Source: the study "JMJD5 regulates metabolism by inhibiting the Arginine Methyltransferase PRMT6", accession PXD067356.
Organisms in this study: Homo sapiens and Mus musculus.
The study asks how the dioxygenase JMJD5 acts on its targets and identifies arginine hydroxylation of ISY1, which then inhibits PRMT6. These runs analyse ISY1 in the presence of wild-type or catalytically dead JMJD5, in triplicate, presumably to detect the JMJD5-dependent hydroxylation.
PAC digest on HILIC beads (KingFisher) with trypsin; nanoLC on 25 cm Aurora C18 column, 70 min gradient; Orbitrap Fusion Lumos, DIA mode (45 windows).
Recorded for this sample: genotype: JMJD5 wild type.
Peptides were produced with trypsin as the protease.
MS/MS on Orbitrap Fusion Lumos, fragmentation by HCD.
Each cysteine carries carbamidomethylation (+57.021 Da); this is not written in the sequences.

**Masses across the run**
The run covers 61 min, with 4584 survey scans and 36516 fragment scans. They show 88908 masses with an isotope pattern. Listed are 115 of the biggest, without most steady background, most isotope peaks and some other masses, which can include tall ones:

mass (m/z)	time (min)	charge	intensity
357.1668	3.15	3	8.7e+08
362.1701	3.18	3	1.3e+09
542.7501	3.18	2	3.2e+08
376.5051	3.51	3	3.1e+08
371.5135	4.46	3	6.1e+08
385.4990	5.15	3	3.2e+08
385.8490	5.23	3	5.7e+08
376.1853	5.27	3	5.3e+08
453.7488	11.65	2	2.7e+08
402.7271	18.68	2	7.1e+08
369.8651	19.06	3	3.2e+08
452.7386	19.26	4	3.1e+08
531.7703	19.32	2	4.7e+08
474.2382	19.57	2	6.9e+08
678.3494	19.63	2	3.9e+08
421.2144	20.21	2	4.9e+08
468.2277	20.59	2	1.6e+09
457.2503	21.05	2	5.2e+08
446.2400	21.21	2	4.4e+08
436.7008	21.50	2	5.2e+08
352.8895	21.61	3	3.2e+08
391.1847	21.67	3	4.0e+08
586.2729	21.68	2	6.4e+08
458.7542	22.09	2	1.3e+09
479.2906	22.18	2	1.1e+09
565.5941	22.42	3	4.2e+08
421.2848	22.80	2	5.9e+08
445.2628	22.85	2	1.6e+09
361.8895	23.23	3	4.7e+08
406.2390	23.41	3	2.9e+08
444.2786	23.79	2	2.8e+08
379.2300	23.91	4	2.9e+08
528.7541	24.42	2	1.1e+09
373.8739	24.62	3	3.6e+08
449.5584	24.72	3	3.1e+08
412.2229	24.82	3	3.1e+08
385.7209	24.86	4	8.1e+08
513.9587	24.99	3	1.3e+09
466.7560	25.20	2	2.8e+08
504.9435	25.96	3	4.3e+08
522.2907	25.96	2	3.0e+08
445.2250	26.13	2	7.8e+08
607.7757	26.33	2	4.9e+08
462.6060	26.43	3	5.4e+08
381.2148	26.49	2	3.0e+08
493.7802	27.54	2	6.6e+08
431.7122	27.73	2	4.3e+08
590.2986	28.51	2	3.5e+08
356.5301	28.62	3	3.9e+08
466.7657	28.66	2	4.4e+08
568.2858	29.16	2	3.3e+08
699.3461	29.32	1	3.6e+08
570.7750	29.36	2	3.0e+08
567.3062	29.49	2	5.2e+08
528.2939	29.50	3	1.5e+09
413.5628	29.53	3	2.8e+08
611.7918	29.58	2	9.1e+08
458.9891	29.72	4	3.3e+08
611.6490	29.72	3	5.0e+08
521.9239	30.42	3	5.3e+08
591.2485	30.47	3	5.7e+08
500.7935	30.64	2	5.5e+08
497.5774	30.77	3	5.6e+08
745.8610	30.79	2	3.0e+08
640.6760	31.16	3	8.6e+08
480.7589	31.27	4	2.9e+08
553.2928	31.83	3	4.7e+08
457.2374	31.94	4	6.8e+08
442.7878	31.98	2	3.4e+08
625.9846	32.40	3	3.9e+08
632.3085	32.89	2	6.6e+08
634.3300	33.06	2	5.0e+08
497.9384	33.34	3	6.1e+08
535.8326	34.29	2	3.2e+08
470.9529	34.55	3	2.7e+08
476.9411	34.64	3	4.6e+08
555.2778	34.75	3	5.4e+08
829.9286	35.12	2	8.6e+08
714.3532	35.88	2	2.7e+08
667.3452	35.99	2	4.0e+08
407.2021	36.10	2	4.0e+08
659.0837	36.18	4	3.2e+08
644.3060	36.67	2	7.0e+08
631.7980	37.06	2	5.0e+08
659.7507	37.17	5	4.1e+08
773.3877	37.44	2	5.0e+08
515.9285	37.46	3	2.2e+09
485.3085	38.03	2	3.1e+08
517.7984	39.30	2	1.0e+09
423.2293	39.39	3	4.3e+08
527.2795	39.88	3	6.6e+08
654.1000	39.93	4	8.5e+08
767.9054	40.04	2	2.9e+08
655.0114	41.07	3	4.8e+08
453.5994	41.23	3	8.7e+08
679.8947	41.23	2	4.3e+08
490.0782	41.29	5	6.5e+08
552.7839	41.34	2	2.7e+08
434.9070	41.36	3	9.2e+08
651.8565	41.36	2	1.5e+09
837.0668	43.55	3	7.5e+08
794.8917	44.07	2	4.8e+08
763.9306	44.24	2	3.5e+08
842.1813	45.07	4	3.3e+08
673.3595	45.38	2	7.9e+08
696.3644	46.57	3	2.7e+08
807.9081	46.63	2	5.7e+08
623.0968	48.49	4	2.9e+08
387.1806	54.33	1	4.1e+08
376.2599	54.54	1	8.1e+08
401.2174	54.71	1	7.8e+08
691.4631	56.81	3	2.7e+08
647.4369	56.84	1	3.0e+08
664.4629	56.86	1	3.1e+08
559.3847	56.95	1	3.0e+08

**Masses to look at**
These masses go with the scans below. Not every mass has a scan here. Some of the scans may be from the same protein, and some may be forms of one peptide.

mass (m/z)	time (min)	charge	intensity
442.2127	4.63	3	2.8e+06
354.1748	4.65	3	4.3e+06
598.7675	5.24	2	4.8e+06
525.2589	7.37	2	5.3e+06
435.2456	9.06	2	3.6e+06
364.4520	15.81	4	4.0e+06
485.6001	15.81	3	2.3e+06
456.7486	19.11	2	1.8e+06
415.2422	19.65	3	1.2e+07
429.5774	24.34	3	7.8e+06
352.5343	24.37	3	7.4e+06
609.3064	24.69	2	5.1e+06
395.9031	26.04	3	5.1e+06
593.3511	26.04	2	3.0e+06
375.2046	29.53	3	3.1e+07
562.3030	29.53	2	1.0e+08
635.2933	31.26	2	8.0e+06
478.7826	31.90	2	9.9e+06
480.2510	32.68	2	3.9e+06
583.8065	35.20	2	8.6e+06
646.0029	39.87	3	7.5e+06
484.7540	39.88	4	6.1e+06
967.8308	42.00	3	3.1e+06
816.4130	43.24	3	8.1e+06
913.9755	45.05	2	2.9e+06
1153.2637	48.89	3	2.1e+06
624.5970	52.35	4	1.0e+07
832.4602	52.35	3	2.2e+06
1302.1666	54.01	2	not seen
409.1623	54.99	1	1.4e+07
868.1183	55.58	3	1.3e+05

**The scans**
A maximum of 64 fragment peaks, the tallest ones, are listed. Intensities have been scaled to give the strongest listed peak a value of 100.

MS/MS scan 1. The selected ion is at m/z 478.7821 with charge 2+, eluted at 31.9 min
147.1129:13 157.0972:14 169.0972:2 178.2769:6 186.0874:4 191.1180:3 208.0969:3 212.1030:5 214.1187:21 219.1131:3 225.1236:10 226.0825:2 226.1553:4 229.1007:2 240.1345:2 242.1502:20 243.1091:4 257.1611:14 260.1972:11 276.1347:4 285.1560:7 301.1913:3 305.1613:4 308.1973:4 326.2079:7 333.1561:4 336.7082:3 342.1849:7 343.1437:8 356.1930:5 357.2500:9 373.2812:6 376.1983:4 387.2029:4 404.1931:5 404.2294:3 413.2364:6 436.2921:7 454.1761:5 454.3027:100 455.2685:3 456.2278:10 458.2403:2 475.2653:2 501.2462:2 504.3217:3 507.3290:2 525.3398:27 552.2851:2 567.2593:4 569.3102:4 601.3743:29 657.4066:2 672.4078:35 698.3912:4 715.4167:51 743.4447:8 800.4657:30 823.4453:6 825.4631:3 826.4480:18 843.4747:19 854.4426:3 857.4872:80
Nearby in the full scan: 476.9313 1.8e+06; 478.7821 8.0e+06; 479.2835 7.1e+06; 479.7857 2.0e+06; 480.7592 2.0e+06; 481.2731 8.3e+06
Peak annotations:
147.1129 y1 +K
260.1972 y2 +L
357.2500 y3 +P
454.3027 y4 +P
525.3398 y5 +A
672.4078 y6 +F
336.7082 y6++
743.4447 y7 +A
800.4657 y8 +G
857.4872 y9 +G
157.0972 b2 +VG
214.1187 b3 +G
285.1560 b4 +A
436.2921 y4-H2O
257.1611 a4
169.0972 int(AP)
186.0874 int(GGA)
191.1180 int(AF-CO)
219.1131 int(AF)
276.1347 int(GAF)
308.1973 int(PPL)
333.1561 int(GGAF)
387.2029 int(AFAP)
Likeliest peptide: VGGAFAPPLK, probability 99%

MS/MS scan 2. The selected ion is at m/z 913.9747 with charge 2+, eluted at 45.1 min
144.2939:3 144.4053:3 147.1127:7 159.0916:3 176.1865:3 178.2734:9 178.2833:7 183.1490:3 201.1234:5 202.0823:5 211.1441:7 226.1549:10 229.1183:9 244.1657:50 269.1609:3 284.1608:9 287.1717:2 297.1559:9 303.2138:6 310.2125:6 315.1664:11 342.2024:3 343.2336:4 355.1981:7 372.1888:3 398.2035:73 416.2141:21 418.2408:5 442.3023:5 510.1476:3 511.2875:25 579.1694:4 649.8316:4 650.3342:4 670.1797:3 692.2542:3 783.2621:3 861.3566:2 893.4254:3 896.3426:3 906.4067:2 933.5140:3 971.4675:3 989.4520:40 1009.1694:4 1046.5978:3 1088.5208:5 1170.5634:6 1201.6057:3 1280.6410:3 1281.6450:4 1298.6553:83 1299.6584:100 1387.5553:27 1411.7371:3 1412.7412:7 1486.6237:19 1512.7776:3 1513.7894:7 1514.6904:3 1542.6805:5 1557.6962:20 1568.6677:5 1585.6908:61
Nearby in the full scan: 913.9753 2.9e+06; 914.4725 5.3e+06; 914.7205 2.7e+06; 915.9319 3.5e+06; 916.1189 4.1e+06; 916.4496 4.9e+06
Peak annotations:
147.1127 y1 +K
303.2138 y2 +R
418.2408 y3 +D
989.4520 y8
1088.5208 y9 +V
1201.6057 y10 +L
1298.6553 y11 +P
649.8316 y11++
1411.7371 y12 +I
1512.7776 y13 +T
202.0823 b2 +(carb)-AS
315.1664 b3 +L
416.2141 b4 +T
1280.6410 y11-H2O
297.1559 b3-H2O
398.2035 b4-H2O
511.2875 b5-H2O
287.1717 a3
183.1490 int(IP-CO)
201.1234 int(SL)
211.1441 int(IP)
310.2125 int(PLV)
650.3342 y11++ isotope
1281.6450 y11-H2O isotope
1299.6584 y11 isotope
Likeliest peptide: (carb)-ASLTIPLVPETEDDRK, probability 80%

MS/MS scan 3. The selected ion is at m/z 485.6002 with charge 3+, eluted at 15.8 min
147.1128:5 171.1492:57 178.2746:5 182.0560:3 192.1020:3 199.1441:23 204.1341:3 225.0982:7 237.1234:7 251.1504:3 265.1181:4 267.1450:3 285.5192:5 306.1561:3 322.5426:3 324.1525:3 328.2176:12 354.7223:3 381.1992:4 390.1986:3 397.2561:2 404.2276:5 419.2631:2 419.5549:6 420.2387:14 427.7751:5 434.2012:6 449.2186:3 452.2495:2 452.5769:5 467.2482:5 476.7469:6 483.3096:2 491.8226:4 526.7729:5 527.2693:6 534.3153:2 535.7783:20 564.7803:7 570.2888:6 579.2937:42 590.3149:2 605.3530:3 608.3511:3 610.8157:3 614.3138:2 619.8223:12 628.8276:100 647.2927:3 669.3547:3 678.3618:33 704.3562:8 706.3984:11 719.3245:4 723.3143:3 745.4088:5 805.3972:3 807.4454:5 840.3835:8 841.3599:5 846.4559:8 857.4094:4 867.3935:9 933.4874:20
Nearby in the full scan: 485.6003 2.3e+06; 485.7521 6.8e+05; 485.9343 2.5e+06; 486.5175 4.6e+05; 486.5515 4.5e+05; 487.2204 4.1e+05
Peak annotations:
147.1128 y1 +K
204.1341 y2 +G
452.2495 y4 +TF
608.3511 y5 +R
745.4088 y6 +H
846.4559 y7 +T
933.4874 y8 +S
467.2482 y8++
535.7783 y9++ +H
579.2937 y10++ +S
628.8276 y11++ +V
419.5549 y11+++
678.3618 y12++ +V
452.5769 y12+++
199.1441 b2 +VV
526.7729 y9-H2O++
527.2693 y9-NH3++
570.2888 y10-H2O++
619.8223 y11-H2O++
669.3547 y12-H2O++
171.1492 a2
225.0982 int(SH)
Likeliest peptide: VVVSHSTHRTFGK, probability 99%

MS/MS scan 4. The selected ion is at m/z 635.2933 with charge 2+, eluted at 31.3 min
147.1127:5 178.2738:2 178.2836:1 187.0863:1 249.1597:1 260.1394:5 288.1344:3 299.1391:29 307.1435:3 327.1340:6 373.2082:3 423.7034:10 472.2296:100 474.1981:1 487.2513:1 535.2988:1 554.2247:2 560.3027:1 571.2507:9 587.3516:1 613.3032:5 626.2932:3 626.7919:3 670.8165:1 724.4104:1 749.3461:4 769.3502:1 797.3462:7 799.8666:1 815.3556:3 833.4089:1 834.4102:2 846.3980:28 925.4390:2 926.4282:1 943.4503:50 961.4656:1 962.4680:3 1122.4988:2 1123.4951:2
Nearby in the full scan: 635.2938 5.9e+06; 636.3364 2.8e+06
Peak annotations:
147.1127 y1 +K
373.2082 y3 +PE
487.2513 y4 +N
749.3461 y6 +DF
846.3980 y7 +P
423.7034 y7++
943.4503 y8 +P
472.2296 y8++
327.1340 b2 +YY
925.4390 y8-H2O
926.4282 y8-NH3
299.1391 a2
626.2932 precursor-H2O++
474.1981 int(PDFN)
571.2507 int(PPDFN)
626.7919 precursor-H2O++ isotope
Likeliest peptide: YYPPDFNPEK, probability 99%

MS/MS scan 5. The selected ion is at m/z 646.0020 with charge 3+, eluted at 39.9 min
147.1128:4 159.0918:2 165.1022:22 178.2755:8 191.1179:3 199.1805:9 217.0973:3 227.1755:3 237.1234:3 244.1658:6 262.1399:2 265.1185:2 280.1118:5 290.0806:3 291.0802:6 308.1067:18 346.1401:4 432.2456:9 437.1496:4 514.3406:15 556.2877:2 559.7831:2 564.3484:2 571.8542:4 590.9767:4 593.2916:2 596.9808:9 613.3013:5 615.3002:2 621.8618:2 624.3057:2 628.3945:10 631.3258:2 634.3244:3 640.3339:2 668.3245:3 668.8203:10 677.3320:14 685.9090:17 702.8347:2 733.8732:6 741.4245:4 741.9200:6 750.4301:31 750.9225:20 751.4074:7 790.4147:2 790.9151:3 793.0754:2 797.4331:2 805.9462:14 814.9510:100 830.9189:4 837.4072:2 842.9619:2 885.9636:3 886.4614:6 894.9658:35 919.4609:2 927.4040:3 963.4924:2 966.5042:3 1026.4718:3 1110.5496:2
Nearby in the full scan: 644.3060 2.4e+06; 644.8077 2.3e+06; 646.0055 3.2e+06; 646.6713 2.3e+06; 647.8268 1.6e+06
Peak annotations:
147.1128 y1 +K
514.3406 y8++
571.8542 y9++ +D
628.3945 y10++ +I
685.9090 y11++ +D
750.4301 y12++ +E
814.9510 y13++ +E
894.9658 y14++ +C
596.9808 y14+++
308.1067 b2 +FC
437.1496 b3 +E
741.4245 y12-H2O++
741.9200 y12-NH3++
805.9462 y13-H2O++
885.9636 y14-H2O++
886.4614 y14-NH3++
280.1118 a2
640.3339 precursor-NH3+++
199.1805 int(IL-CO)
227.1755 int(IL)
290.0806 int(CE)
Likeliest peptide: FCEEDIDQILLRRTK, probability 99%

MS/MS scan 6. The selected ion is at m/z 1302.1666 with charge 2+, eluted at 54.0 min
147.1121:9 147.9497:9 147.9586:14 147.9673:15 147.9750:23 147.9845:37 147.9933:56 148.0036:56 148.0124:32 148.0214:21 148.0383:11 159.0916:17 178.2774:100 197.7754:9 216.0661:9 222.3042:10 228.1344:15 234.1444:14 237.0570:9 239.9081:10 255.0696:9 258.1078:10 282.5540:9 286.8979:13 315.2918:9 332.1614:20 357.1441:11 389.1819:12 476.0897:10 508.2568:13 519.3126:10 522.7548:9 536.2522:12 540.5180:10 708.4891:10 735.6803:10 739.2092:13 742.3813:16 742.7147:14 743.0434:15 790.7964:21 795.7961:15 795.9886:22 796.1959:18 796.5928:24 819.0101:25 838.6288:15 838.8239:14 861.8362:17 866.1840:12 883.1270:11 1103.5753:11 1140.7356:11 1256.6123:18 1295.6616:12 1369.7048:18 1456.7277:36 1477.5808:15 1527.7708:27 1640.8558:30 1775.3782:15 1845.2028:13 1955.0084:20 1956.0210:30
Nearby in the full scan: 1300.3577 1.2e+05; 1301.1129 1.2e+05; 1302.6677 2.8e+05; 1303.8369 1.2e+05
Peak annotations:
147.1121 y1 +K
234.1444 y2 +S
1256.6123 y10
1369.7048 y11 +L
1456.7277 y12 +S
1527.7708 y13 +A
1640.8558 y14 +L
1955.0084 y18
536.2522 b4
332.1614 b3-H2O
508.2568 a4
159.0916 W immonium
1956.0210 y18 isotope
Likeliest peptide: YSVWIGGSILASLSTFQ(deam)QMWISK, probability 45%; YSVWIGGSILASLSTFQQ(deam)MWISK, probability 40%

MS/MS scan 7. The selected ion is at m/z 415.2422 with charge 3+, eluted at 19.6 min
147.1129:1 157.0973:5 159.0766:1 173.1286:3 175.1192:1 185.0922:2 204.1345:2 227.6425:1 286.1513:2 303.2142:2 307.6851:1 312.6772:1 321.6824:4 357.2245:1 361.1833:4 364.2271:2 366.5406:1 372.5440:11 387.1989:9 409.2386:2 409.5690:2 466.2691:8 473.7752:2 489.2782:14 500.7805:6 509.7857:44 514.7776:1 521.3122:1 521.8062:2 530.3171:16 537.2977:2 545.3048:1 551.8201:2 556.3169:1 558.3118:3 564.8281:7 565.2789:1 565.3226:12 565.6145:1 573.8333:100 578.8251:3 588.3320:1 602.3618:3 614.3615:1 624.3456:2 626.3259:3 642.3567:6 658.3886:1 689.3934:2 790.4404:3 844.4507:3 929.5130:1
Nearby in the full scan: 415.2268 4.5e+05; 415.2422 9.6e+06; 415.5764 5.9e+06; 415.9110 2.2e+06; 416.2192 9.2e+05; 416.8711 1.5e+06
Peak annotations:
147.1129 y1 +K
303.2142 y2 +R
489.2782 y4 +GE
602.3618 y5 +I
689.3934 y6 +S
790.4404 y7 +T
473.7752 y8++ +R
530.3171 y9++ +L
573.8333 y10++ +S
185.0922 b2 +PS
227.6425 b4++ +LR
642.3567 b6 +TS
321.6824 b6++
929.5130 y8-NH3
521.3122 y9-H2O++
521.8062 y9-NH3++
564.8281 y10-H2O++
565.3226 y10-NH3++
624.3456 b6-H2O
312.6772 b6-H2O++
157.0973 a2
614.3615 a6
409.2386 precursor-H2O+++
409.5690 precursor-NH3+++
286.1513 int(ER)
357.2245 int(SLR)
Likeliest peptide: PSLRTSIGERK, probability 90%

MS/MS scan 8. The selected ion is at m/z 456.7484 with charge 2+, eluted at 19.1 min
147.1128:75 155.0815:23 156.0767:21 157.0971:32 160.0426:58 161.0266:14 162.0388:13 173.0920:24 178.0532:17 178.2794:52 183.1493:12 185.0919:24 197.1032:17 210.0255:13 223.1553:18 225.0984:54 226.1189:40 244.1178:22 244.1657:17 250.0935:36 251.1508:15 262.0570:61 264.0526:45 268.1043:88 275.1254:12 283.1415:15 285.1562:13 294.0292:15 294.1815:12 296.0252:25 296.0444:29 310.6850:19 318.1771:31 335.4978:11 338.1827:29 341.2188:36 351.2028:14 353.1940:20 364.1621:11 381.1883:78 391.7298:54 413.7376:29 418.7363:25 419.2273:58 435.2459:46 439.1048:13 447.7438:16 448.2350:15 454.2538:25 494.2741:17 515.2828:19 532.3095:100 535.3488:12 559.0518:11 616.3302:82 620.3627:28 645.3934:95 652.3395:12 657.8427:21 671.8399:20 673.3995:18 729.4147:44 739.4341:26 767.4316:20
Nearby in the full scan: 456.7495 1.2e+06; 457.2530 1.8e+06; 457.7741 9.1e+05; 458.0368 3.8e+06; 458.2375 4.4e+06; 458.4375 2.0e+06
Peak annotations:
147.1128 y1 +K
318.1771 y3 +GN
419.2273 y4 +T
532.3095 y5 +I
645.3934 y6 +I
391.7298 y7++ +H
268.1043 b2 +(carb)-SH
381.1883 b3 +I
494.2741 b4 +I
652.3395 b6 +TG
515.2828 y5-NH3
250.0935 b2-H2O
353.1940 a3
447.7438 precursor-H2O++
448.2350 precursor-NH3++
Likeliest peptide: (carb)-SHIITGNK, probability 90%

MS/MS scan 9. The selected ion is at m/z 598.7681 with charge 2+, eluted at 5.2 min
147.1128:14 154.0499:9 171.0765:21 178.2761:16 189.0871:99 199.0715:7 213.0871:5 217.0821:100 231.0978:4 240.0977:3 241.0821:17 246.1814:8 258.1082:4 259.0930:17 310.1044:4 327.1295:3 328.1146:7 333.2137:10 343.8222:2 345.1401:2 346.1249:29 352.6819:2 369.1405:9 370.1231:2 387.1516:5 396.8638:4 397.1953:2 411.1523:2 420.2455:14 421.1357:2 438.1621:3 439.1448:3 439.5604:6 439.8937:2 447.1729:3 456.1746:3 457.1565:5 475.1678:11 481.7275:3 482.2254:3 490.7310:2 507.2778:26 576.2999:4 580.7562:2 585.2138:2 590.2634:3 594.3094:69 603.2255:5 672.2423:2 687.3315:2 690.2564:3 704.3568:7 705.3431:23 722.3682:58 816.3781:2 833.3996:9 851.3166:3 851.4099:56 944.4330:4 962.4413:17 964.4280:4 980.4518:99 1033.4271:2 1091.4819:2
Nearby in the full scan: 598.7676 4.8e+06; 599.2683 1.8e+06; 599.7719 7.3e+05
Peak annotations:
147.1128 y1 +K
246.1814 y2 +V
333.2137 y3 +S
420.2455 y4 +S
507.2778 y5 +S
594.3094 y6 +S
722.3682 y7 +Q
851.4099 y8 +E
980.4518 y9 +E
490.7310 y9++
217.0821 b2 +SE
346.1249 b3 +E
475.1678 b4 +E
603.2255 b5 +Q
690.2564 b6 +S
576.2999 y6-H2O
704.3568 y7-H2O
705.3431 y7-NH3
352.6819 y7-H2O++
833.3996 y8-H2O
962.4413 y9-H2O
481.7275 y9-H2O++
1091.4819 y10-H2O
199.0715 b2-H2O
328.1146 b3-H2O
457.1565 b4-H2O
585.2138 b5-H2O
672.2423 b6-H2O
189.0871 a2
447.1729 a4
231.0978 int(EE-CO)
240.0977 int(EQ-H2O)
241.0821 int(EE-H2O)
258.1082 int(EQ)
259.0930 int(EE)
327.1295 int(EQS-H2O)
345.1401 int(EQS)
369.1405 int(EEQ-H2O)
387.1516 int(EEQ)
482.2254 y9-H2O++ isotope
Likeliest peptide: SEEEQSSSSVK, probability 99%

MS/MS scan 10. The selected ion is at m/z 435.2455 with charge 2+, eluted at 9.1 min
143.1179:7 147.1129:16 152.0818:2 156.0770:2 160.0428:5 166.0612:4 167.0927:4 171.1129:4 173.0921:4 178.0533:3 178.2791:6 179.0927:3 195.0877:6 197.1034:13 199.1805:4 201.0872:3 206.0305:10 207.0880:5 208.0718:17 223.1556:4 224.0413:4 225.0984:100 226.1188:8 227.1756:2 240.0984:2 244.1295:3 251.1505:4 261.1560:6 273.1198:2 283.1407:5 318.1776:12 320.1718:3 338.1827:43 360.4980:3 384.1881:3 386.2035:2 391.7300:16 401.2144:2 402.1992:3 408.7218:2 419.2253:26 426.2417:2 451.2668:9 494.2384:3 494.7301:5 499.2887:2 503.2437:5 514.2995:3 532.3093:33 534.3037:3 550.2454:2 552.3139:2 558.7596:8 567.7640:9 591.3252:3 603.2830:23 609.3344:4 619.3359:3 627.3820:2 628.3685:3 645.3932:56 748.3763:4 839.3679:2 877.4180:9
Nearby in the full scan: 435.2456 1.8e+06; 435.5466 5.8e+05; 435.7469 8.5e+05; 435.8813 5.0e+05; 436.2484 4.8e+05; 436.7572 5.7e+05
Relative to scan 8, the neutral mass is about 43.01 Da lighter. Recurring here: scan 8's y1, y3, y4, y5, y6 and y7++. Shifted by that mass: scan 8's b2 to 225.0984, b3 to 338.1827, b4 to 451.2668, b6 to 609.3344.
Peak annotations:
147.1129 y1 +K
261.1560 y2 +N
318.1776 y3 +G
419.2253 y4 +T
532.3093 y5 +I
645.3932 y6 +I
391.7300 y7++ +H
225.0984 b2 +SH
338.1827 b3 +I
451.2668 b4 +I
552.3139 b5 +T
609.3344 b6 +G
244.1295 y2-NH3
401.2144 y4-H2O
402.1992 y4-NH3
514.2995 y5-H2O
627.3820 y6-H2O
628.3685 y6-NH3
207.0880 b2-H2O
320.1718 b3-H2O
534.3037 b5-H2O
591.3252 b6-H2O
197.1034 a2
426.2417 precursor-H2O++
199.1805 int(II-CO)
223.1556 int(HI-CO)
227.1756 int(II)
251.1505 int(HI)
273.1198 int(TGN)
386.2035 int(ITGN)
Likeliest peptide: SHIITGNK, probability 99%

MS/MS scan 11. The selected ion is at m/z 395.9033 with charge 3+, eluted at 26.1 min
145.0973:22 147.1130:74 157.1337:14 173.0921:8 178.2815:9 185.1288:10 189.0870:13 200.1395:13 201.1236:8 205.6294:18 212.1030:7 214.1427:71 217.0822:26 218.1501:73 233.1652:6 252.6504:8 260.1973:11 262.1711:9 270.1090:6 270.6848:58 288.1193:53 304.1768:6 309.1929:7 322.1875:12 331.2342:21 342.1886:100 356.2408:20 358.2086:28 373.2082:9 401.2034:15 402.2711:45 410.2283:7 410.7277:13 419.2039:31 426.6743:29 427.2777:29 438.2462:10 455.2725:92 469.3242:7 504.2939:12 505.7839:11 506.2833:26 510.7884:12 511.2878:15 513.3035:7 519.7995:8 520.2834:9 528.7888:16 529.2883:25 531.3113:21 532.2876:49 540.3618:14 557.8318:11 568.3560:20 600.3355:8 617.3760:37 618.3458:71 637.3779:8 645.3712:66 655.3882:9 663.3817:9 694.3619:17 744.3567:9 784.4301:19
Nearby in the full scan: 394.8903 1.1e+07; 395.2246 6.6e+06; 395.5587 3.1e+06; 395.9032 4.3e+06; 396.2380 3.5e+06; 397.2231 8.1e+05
Peak annotations:
147.1130 y1 +K
218.1501 y2 +A
331.2342 y3 +I
402.2711 y4 +A
531.3113 y5 +E
618.3458 y6 +S
557.8318 y10++
342.1886 b3 +ANR
455.2725 b4 +I
568.3560 b5 +I
655.3882 b6 +S
784.4301 b7 +E
200.1395 y2-H2O
201.1236 y2-NH3
513.3035 y5-H2O
600.3355 y6-H2O
438.2462 b4-NH3
637.3779 b6-H2O
511.2878 b10-H2O++
427.2777 a4
540.3618 a5
157.1337 int(AI-CO)
185.1288 int(AI)
189.0870 int(SE-CO)
217.0822 int(SE)
270.1090 int(SEA-H2O)
288.1193 int(SEA)
401.2034 int(ISEA)
Likeliest peptide: ANRIISEAIAK, probability 99%

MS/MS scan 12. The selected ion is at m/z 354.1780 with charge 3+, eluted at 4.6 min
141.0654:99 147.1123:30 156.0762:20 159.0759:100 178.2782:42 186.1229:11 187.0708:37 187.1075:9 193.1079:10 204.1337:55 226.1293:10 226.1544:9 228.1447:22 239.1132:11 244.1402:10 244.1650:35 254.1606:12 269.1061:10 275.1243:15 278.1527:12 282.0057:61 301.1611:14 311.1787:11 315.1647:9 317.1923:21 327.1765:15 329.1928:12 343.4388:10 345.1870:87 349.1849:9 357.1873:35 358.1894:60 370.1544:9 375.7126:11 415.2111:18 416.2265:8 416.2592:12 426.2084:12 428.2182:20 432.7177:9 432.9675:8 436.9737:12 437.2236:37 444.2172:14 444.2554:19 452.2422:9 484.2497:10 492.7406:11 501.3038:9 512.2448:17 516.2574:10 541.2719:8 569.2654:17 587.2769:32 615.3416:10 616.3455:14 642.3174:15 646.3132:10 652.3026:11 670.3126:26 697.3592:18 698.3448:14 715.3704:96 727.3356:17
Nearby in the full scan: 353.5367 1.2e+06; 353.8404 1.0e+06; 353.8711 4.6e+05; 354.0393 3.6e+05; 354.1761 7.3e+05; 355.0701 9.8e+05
Peak annotations:
147.1123 y1 +K
278.1527 y2 +M
415.2111 y3 +H
516.2574 y4 +T
228.1447 b2 +RA
357.1873 b3 +E
444.2172 b4 +S
646.3132 b6 +TT
426.2084 b4-H2O
329.1928 a3
416.2265 a4
Likeliest peptide: RAESTTHMK, probability 90%

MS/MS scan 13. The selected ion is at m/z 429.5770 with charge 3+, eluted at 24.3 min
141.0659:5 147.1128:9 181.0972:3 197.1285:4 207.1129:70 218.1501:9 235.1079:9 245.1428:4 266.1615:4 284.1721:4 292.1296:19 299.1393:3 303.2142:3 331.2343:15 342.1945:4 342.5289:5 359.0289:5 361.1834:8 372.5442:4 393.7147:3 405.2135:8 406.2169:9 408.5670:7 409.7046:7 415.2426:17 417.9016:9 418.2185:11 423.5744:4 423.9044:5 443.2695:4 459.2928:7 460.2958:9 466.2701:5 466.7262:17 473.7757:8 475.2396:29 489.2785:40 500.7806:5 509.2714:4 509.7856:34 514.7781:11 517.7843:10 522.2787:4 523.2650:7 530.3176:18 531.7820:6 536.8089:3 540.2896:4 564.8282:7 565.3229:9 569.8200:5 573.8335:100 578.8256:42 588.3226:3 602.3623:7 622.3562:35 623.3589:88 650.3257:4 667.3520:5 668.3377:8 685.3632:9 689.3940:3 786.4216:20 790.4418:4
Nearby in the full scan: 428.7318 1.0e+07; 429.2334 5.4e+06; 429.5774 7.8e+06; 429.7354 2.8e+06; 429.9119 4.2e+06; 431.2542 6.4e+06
Peak annotations:
489.2785 y4
245.1428 y4++
602.3623 y5 +I
689.3940 y6 +S
790.4418 y7 +T
473.7757 y8++ +R
530.3176 y9++ +L
685.3632 b6
667.3520 b6-H2O
668.3377 b6-NH3
423.5744 precursor-H2O+++
423.9044 precursor-NH3+++
Likeliest peptide: (carb)-SPLRTSINSLR, probability 25%

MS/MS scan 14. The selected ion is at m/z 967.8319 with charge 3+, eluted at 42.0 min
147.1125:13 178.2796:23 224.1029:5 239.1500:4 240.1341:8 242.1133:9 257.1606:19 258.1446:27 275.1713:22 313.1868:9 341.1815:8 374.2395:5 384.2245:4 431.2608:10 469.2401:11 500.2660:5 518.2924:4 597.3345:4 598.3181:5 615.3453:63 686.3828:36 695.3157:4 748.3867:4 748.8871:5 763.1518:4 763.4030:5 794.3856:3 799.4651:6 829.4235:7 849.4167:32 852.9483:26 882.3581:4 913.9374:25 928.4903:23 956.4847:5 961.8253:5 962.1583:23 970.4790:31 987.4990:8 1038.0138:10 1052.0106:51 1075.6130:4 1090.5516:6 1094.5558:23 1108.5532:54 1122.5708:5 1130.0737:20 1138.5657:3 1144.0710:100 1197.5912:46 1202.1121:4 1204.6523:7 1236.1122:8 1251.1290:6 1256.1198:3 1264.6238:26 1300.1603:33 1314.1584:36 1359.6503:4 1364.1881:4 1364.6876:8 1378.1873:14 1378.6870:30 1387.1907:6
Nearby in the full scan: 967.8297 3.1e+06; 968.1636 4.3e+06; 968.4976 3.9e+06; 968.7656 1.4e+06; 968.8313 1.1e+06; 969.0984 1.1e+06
Peak annotations:
147.1125 y1 +K
275.1713 y2 +Q
374.2395 y3 +V
431.2608 y4 +G
518.2924 y5 +S
615.3453 y6 +P
686.3828 y7 +A
799.4651 y8 +I
1075.6130 y10 +IY
1204.6523 y11 +E
852.9483 y16++
987.4990 y19++ +PGD
500.2660 b4
829.4235 b7 +ETV
928.4903 b8 +V
1197.5912 b11 +PGD
748.3867 b14++ +AAR
849.4167 b16++ +SD
913.9374 b17++ +E
970.4790 b18++ +I
1052.0106 b19++ +Y
1108.5532 b20++ +I
1144.0710 b21++ +A
1236.1122 b23++ +PS
1264.6238 b24++ +G
1314.1584 b25++ +V
1378.1873 b26++ +Q
257.1606 y2-H2O
258.1446 y2-NH3
597.3345 y6-H2O
598.3181 y6-NH3
1256.1198 b24-NH3++
961.8253 precursor-H2O+++
962.1583 precursor-NH3+++
224.1029 int(PSG-H2O)
242.1133 int(PSG)
341.1815 int(PSGV)
469.2401 int(PSGVQ)
748.8871 b14++ isotope
1378.6870 b26++ isotope
Likeliest peptide: (ac)-MLGRETVVPGDAARSDEIYIAPSGVQK, probability 99%

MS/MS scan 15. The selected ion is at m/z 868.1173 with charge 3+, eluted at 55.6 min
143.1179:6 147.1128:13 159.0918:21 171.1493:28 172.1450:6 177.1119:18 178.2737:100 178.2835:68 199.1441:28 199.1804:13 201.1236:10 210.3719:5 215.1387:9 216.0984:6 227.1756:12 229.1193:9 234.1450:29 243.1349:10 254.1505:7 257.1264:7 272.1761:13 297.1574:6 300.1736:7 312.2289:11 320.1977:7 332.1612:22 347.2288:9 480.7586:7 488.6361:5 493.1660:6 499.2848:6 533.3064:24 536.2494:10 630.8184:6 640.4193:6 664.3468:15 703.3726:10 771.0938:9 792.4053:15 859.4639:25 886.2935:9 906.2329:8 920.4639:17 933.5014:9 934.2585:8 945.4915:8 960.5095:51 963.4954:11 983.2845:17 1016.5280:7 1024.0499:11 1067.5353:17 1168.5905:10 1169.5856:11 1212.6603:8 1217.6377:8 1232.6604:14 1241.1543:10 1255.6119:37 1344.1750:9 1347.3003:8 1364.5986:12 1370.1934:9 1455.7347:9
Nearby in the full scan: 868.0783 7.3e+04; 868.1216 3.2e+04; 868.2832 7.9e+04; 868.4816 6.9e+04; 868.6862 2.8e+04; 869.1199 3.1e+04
Peak annotations:
147.1128 y1 +K
234.1450 y2 +S
347.2288 y3 +I
533.3064 y4 +W
664.3468 y5 +M
792.4053 y6 +Q
920.4639 y7 +Q
1067.5353 y8 +F
1168.5905 y9 +T
1255.6119 y10 +S
1455.7347 y12 +SL
536.2494 b4
963.4954 b9
332.1612 b3-H2O
945.4915 b9-H2O
159.0918 W immonium
1169.5856 y9 isotope
Likeliest peptide: YSVWIGGSILASLSTFQQMWISK, probability 99%

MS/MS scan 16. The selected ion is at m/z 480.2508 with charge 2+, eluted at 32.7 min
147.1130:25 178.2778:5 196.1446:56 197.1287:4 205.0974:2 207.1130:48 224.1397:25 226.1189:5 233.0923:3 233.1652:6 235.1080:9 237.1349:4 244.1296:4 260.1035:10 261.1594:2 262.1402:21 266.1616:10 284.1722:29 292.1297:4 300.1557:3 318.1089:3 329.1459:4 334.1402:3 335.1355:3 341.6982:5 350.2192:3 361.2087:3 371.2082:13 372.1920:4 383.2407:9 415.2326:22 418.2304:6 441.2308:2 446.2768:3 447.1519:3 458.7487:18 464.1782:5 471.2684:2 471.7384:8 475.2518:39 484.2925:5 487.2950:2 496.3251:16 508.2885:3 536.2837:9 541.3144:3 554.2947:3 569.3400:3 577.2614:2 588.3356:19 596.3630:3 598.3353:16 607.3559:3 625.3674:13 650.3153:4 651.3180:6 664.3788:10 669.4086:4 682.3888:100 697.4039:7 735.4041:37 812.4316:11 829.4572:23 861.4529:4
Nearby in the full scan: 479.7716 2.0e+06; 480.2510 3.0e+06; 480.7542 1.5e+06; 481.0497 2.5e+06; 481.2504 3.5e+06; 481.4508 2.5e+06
Peak annotations:
147.1130 y1 +K
284.1722 y2 +H
371.2082 y3 +S
812.4316 y7
261.1594 b2 +FL
475.2518 b4 +DV
266.1616 y2-H2O
233.1652 a2
471.7384 precursor-NH3++
Likeliest peptide: FLDVNSHK, probability 95%

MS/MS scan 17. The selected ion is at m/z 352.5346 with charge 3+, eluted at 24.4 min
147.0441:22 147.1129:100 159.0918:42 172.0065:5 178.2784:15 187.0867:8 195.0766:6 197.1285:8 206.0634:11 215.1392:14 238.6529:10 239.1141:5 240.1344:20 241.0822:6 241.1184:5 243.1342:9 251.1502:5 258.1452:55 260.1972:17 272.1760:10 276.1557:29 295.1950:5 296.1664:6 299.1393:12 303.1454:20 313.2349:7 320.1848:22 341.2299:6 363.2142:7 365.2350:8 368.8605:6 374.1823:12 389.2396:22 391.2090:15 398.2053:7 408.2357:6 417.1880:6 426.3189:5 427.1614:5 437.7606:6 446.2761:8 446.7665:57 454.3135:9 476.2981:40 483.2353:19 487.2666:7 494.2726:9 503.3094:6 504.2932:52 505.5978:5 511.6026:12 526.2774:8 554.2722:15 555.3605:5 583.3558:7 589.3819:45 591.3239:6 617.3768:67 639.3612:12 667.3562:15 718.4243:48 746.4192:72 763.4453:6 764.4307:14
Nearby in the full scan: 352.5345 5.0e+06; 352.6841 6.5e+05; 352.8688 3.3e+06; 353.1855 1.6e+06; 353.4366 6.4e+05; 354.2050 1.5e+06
Peak annotations:
147.1129 y1 +K
276.1557 y2 +E
389.2396 y3 +L
365.2350 y6++ +RAI
446.7665 y7++ +Y
483.2353 b3 +YYR
554.2722 b4 +A
667.3562 b5 +I
258.1452 y2-H2O
437.7606 y7-H2O++
299.1393 a2
526.2774 a4
639.3612 a5
341.2299 int(RAI)
391.2090 int(YRA)
454.3135 int(RAIL)
504.2932 int(YRAI)
Likeliest peptide: YYRAILEK, probability 99%

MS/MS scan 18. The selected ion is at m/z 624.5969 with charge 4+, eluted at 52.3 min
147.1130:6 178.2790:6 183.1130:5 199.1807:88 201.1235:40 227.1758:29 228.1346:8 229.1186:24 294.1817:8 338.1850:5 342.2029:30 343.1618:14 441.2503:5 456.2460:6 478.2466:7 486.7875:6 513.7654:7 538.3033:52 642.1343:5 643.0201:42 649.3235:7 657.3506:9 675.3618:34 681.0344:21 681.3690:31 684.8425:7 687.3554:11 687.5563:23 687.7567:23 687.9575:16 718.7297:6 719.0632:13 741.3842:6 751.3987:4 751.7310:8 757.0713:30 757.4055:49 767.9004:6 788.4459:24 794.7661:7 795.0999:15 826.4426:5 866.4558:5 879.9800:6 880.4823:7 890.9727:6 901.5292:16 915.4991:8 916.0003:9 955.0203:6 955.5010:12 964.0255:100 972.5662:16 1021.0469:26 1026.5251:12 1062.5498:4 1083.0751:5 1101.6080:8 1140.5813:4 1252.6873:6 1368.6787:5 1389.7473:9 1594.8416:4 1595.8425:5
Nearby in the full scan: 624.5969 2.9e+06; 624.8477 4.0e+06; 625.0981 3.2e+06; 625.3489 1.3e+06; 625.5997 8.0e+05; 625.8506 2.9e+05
Peak annotations:
147.1130 y1 +K
294.1817 y2 +F
441.2503 y3 +F
538.3033 y4 +P
675.3618 y5 +H
338.1850 y5++
788.4459 y6 +L
901.5292 y7 +L
972.5662 y8 +A
486.7875 y8++
1101.6080 y9 +E
879.9800 y15++
915.4991 y16++ +A
964.0255 y17++ +P
643.0201 y17+++
1021.0469 y18++ +N
681.0344 y18+++
718.7297 y19+++ +L
757.0713 y20+++ +D
794.7661 y21+++ +L
227.1758 b2 +LL
342.2029 b3 +D
1594.8416 b15
955.0203 y17-H2O++
199.1807 a2
201.1235 int(LD-CO)
228.1346 int(LN)
229.1186 int(LD)
343.1618 int(DLN)
456.2460 int(LDLN)
681.3690 y18+++ isotope
719.0632 y19+++ isotope
757.4055 y20+++ isotope
795.0999 y21+++ isotope
880.4823 y15++ isotope
916.0003 y16++ isotope
1595.8425 b15 isotope
Likeliest peptide: LLDLNPASRITAEEALLHPFFK, probability 99%

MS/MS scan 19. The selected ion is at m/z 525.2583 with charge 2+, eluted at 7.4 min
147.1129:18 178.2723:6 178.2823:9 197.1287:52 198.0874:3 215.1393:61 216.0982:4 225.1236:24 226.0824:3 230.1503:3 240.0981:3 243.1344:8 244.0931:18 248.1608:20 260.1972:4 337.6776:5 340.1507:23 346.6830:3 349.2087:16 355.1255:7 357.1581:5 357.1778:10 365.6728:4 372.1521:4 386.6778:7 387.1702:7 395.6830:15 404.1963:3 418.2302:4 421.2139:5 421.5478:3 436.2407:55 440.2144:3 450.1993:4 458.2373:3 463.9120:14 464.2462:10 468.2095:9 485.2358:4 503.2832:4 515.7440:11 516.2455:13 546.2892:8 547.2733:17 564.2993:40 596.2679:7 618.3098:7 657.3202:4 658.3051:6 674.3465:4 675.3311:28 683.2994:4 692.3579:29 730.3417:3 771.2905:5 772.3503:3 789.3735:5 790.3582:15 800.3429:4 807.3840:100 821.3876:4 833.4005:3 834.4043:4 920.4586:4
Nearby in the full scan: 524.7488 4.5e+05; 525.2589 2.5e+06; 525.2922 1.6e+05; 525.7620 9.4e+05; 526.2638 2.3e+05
Peak annotations:
147.1129 y1 +K
248.1608 y2 +T
349.2087 y3 +T
436.2407 y4 +S
564.2993 y5 +Q
692.3579 y6 +Q
346.6830 y6++
807.3840 y7 +D
404.1963 y7++
243.1344 b2 +EL
230.1503 y2-H2O
418.2302 y4-H2O
546.2892 y5-H2O
547.2733 y5-NH3
674.3465 y6-H2O
675.3311 y6-NH3
337.6776 y6-H2O++
789.3735 y7-H2O
790.3582 y7-NH3
395.6830 y7-NH3++
225.1236 b2-H2O
340.1507 b3-H2O
468.2095 b4-H2O
596.2679 b5-H2O
683.2994 b6-H2O
215.1393 a2
198.0874 int(QS-H2O)
216.0982 int(QS)
244.0931 int(DQ)
357.1778 int(LDQ)
372.1521 int(DQQ)
485.2358 int(LDQQ)
Likeliest peptide: ELDQQSTTK, probability 99%

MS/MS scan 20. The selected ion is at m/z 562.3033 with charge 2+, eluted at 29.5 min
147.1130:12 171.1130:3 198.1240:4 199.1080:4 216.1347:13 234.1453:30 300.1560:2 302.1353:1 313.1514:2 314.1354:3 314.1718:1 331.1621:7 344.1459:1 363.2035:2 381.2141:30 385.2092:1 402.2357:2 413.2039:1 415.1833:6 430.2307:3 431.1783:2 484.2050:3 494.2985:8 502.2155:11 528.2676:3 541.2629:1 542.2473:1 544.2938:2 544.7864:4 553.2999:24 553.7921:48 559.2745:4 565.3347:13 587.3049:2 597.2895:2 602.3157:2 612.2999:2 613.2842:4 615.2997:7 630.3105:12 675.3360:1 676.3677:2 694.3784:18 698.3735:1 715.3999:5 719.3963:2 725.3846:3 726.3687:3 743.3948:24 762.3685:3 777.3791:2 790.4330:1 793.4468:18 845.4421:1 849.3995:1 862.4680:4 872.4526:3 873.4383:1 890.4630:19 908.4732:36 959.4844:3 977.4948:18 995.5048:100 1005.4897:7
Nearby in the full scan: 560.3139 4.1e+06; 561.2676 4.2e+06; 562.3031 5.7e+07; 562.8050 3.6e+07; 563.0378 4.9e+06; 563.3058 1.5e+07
Peak annotations:
147.1130 y1 +K
234.1453 y2 +S
381.2141 y3 +F
494.2985 y4 +I
565.3347 y5 +A
694.3784 y6 +E
793.4468 y7 +V
908.4732 y8 +D
995.5048 y9 +S
216.1347 b2 +KS
331.1621 b3 +D
430.2307 b4 +V
559.2745 b5 +E
630.3105 b6 +A
743.3948 b7 +I
890.4630 b8 +F
977.4948 b9 +S
363.2035 y3-H2O
676.3677 y6-H2O
198.1240 b2-H2O
199.1080 b2-NH3
313.1514 b3-H2O
314.1354 b3-NH3
413.2039 b4-NH3
541.2629 b5-H2O
542.2473 b5-NH3
612.2999 b6-H2O
613.2842 b6-NH3
725.3846 b7-H2O
726.3687 b7-NH3
872.4526 b8-H2O
873.4383 b8-NH3
959.4844 b9-H2O
402.2357 a4
602.3157 a6
715.3999 a7
862.4680 a8
553.2999 precursor-H2O++
553.7921 precursor-NH3++
300.1560 int(VEA)
302.1353 int(SDV)
314.1718 int(EAI)
344.1459 int(DVE)
415.1833 int(DVEA)
431.1783 int(SDVE)
Likeliest peptide: KSDVEAIFSK, probability 99%

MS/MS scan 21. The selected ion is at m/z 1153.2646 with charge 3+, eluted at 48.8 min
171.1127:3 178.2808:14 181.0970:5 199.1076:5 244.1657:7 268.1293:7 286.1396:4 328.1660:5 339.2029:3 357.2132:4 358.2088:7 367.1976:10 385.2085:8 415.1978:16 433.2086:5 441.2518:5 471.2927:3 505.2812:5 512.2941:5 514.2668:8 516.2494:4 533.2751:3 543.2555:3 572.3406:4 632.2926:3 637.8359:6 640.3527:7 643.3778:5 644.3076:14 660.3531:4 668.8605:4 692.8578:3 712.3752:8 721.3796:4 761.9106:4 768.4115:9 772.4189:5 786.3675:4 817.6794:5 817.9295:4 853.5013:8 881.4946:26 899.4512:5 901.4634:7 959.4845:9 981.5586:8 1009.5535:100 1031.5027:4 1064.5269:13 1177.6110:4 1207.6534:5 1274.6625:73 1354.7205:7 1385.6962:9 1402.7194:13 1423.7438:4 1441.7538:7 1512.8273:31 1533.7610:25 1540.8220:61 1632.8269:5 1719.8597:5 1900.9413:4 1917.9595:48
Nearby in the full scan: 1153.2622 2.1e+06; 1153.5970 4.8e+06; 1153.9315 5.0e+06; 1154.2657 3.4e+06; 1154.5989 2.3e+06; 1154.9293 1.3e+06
Peak annotations:
244.1657 y2 +PK
358.2088 y3 +N
471.2927 y4 +L
572.3406 y5 +T
643.3778 y6 +A
772.4189 y7 +E
901.4634 y8 +E
1064.5269 y9 +Y
1177.6110 y10 +I
1274.6625 y11 +P
637.8359 y11++
1402.7194 y12 +Q
1533.7610 y13 +M
1632.8269 y14 +V
1719.8597 y15 +S
1917.9595 y17 +PT
959.4845 y17++
512.2941 b4
640.3527 b5 +Q
768.4115 b6 +Q
881.4946 b7 +I
441.2518 b7++
1009.5535 b8 +Q
505.2812 b8++
1207.6534 b10 +PT
1354.7205 b11 +F
1441.7538 b12 +S
721.3796 b12++
1540.8220 b13 +V
1385.6962 y12-NH3
692.8578 y12-H2O++
1900.9413 y17-NH3
668.8605 b11-H2O++
1423.7438 b12-H2O
712.3752 b12-H2O++
761.9106 b13-H2O++
853.5013 a7
981.5586 a8
1512.8273 a13
171.1127 int(PT-CO)
181.0970 int(PT-H2O)
199.1076 int(PT)
268.1293 int(PTS-H2O)
286.1396 int(PTS)
339.2029 int(IQP)
385.2085 int(SVPT)
433.2086 int(PTFS)
516.2494 int(PTSVM)
632.2926 int(PIYEE)
644.3076 int(PTSVMQ)
Likeliest peptide: NRQIQQIQPTFSVPTSVMQPIYEEATLNPK, probability 99%

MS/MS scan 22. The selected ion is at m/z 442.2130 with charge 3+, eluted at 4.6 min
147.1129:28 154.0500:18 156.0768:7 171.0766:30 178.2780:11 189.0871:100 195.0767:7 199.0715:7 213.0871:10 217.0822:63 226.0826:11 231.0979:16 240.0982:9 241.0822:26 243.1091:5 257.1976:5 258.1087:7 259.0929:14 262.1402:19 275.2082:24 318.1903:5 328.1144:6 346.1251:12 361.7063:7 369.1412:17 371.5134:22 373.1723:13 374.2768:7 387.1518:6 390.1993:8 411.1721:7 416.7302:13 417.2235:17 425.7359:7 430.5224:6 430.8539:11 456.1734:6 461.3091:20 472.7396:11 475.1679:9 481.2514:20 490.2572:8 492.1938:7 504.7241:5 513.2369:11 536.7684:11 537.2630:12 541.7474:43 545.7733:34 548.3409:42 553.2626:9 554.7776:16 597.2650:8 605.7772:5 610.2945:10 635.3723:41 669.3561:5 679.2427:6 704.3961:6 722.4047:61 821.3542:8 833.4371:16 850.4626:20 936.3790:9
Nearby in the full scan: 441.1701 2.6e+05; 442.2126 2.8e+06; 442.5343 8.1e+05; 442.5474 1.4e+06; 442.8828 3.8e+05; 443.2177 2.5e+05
Compared with scan 9, this peptide measures about 128.10 Da heavier. Shared peaks include scan 9's b2, b3, b4 and y1. Shifted by that mass: scan 9's y2 to 374.2768 (y3 here), y3 to 461.3091 (y4 here), y4 to 548.3409 (y5 here), y5 to 635.3723 (y6 here), y6 to 722.4047 (y7 here).
Peak annotations:
147.1129 y1 +K
275.2082 y2 +K
374.2768 y3 +V
461.3091 y4 +S
548.3409 y5 +S
635.3723 y6 +S
318.1903 y6++
722.4047 y7 +S
361.7063 y7++
850.4626 y8 +Q
425.7359 y8++
490.2572 y9++ +E
554.7776 y10++ +E
217.0822 b2 +SE
346.1251 b3 +E
475.1679 b4 +E
257.1976 y2-H2O
704.3961 y7-H2O
833.4371 y8-NH3
416.7302 y8-H2O++
417.2235 y8-NH3++
481.2514 y9-H2O++
545.7733 y10-H2O++
610.2945 y11-H2O++
199.0715 b2-H2O
328.1144 b3-H2O
189.0871 a2
231.0979 int(EE-CO)
240.0982 int(EQ-H2O)
241.0822 int(EE-H2O)
258.1087 int(EQ)
259.0929 int(EE)
369.1412 int(EEQ-H2O)
387.1518 int(EEQ)
Likeliest peptide: SEEEQSSSSVKK, probability 99%

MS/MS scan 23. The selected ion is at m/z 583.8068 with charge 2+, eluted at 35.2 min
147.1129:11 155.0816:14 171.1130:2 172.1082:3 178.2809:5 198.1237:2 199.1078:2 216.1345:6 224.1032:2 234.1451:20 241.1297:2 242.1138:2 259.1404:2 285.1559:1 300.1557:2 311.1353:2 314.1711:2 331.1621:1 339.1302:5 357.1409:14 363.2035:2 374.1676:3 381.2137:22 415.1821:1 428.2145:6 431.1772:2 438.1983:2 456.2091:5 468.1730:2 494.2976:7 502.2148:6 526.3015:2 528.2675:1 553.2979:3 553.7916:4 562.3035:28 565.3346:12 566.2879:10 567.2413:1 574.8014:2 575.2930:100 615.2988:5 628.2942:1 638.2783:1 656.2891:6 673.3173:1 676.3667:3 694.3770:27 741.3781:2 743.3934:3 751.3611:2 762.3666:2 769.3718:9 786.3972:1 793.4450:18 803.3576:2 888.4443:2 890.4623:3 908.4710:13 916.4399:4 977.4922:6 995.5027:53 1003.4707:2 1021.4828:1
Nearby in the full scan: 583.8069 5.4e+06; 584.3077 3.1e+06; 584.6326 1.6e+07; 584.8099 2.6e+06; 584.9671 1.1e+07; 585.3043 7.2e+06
Relative to scan 20, the neutral mass is about 43.01 Da heavier. Recurring here: that scan's y2, y3, y4, y5, y6, y7, y8 and y9. Moved by the same mass: scan 20's b2 to 259.1404, b3 to 374.1676, b6 to 673.3173, b7 to 786.3972.
Peak annotations:
147.1129 y1 +K
234.1451 y2 +S
381.2137 y3 +F
494.2976 y4 +I
565.3346 y5 +A
694.3770 y6 +E
793.4450 y7 +V
908.4710 y8 +D
995.5027 y9 +S
172.1082 b1 +(carb)-K
259.1404 b2 +S
374.1676 b3 +D
673.3173 b6 +VEA
786.3972 b7 +I
216.1345 y2-H2O
363.2035 y3-H2O
676.3667 y6-H2O
890.4623 y8-H2O
977.4922 y9-H2O
241.1297 b2-H2O
242.1138 b2-NH3
357.1409 b3-NH3
456.2091 b4-NH3
656.2891 b6-NH3
769.3718 b7-NH3
916.4399 b8-NH3
1003.4707 b9-NH3
574.8014 precursor-H2O++
575.2930 precursor-NH3++
300.1557 int(VEA)
314.1711 int(EAI)
415.1821 int(DVEA)
431.1772 int(SDVE)
Likeliest peptide: (carb)-KSDVEAIFSK, probability 90%

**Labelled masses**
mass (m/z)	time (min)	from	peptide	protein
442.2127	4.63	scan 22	SEEEQSSSSVKK	HNRNPC
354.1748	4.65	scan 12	RAESTTHMK	a variant or close relative of CHD9
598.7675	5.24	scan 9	SEEEQSSSSVK	HNRNPC
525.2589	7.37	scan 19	ELDQQSTTK	CDC7
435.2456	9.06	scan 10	SHIITGNK	CDC7
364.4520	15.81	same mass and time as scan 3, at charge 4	VVVSHSTHRTFGK	EIF3M
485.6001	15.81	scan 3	VVVSHSTHRTFGK	EIF3M
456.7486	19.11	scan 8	(carb)-SHIITGNK	CDC7
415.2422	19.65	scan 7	PSLRTSIGERK	-
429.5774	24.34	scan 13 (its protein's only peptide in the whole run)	(carb)-SPLRTSINSLR (only a guess)	JPH3, if the peptide is right (rests on one peptide)
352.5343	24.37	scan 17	YYRAILEK	CHD9 (or a close relative)
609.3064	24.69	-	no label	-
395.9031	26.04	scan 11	ANRIISEAIAK	CHD9
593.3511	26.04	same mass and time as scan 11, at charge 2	ANRIISEAIAK	CHD9
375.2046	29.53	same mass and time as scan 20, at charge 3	KSDVEAIFSK	HNRNPC (or a close relative)
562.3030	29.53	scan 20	KSDVEAIFSK	HNRNPC (or a close relative)
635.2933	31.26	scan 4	YYPPDFNPEK	YJU2B
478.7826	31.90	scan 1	VGGAFAPPLK	CHD9
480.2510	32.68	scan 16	FLDVNSHK	TUBGCP5
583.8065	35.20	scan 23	(carb)-KSDVEAIFSK	HNRNPC (or a close relative)
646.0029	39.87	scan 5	FCEEDIDQILLRRTK	CHD9
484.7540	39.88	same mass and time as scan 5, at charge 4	FCEEDIDQILLRRTK	CHD9
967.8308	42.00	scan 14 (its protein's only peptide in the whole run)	(ac)-MLGRETVVPGDAARSDEIYIAPSGVQK	APIP (rests on one peptide)
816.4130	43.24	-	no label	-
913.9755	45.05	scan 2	(carb)-ASLTIPLVPETEDDRK (uncertain)	YJU2B, if the peptide is right
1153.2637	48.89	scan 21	NRQIQQIQPTFSVPTSVMQPIYEEATLNPK	CHD9
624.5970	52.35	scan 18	LLDLNPASRITAEEALLHPFFK	CDC7
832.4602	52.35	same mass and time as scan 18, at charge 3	LLDLNPASRITAEEALLHPFFK	CDC7
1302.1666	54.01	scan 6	YSVWIGGSILASLSTFQ(deam)QMWISK (site uncertain)	ACTB (or a close relative)
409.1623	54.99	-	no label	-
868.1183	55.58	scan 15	YSVWIGGSILASLSTFQQMWISK	ACTB (or a close relative)

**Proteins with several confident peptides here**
- Scans 1, 5, 11, 12, 17 and 21: 6 peptides of Chromodomain-helicase-DNA-binding protein 9 (CHD9, Q3L8U1) or of its close relatives.
- Scans 8, 10, 18 and 19: 3 peptides of Cell division cycle 7-related protein kinase (CDC7, O00311). These scans cover residues 228-235, 245-253 and 549-570 of its 574 residues.
- Scans 9, 20, 22 and 23: 3 peptides of Heterogeneous nuclear ribonucleoproteins C1/C2 (HNRNPC, P07910). These scans cover residues 30-39 and 233-244 of its 306 residues. 1 of the peptides could also come from a close relative.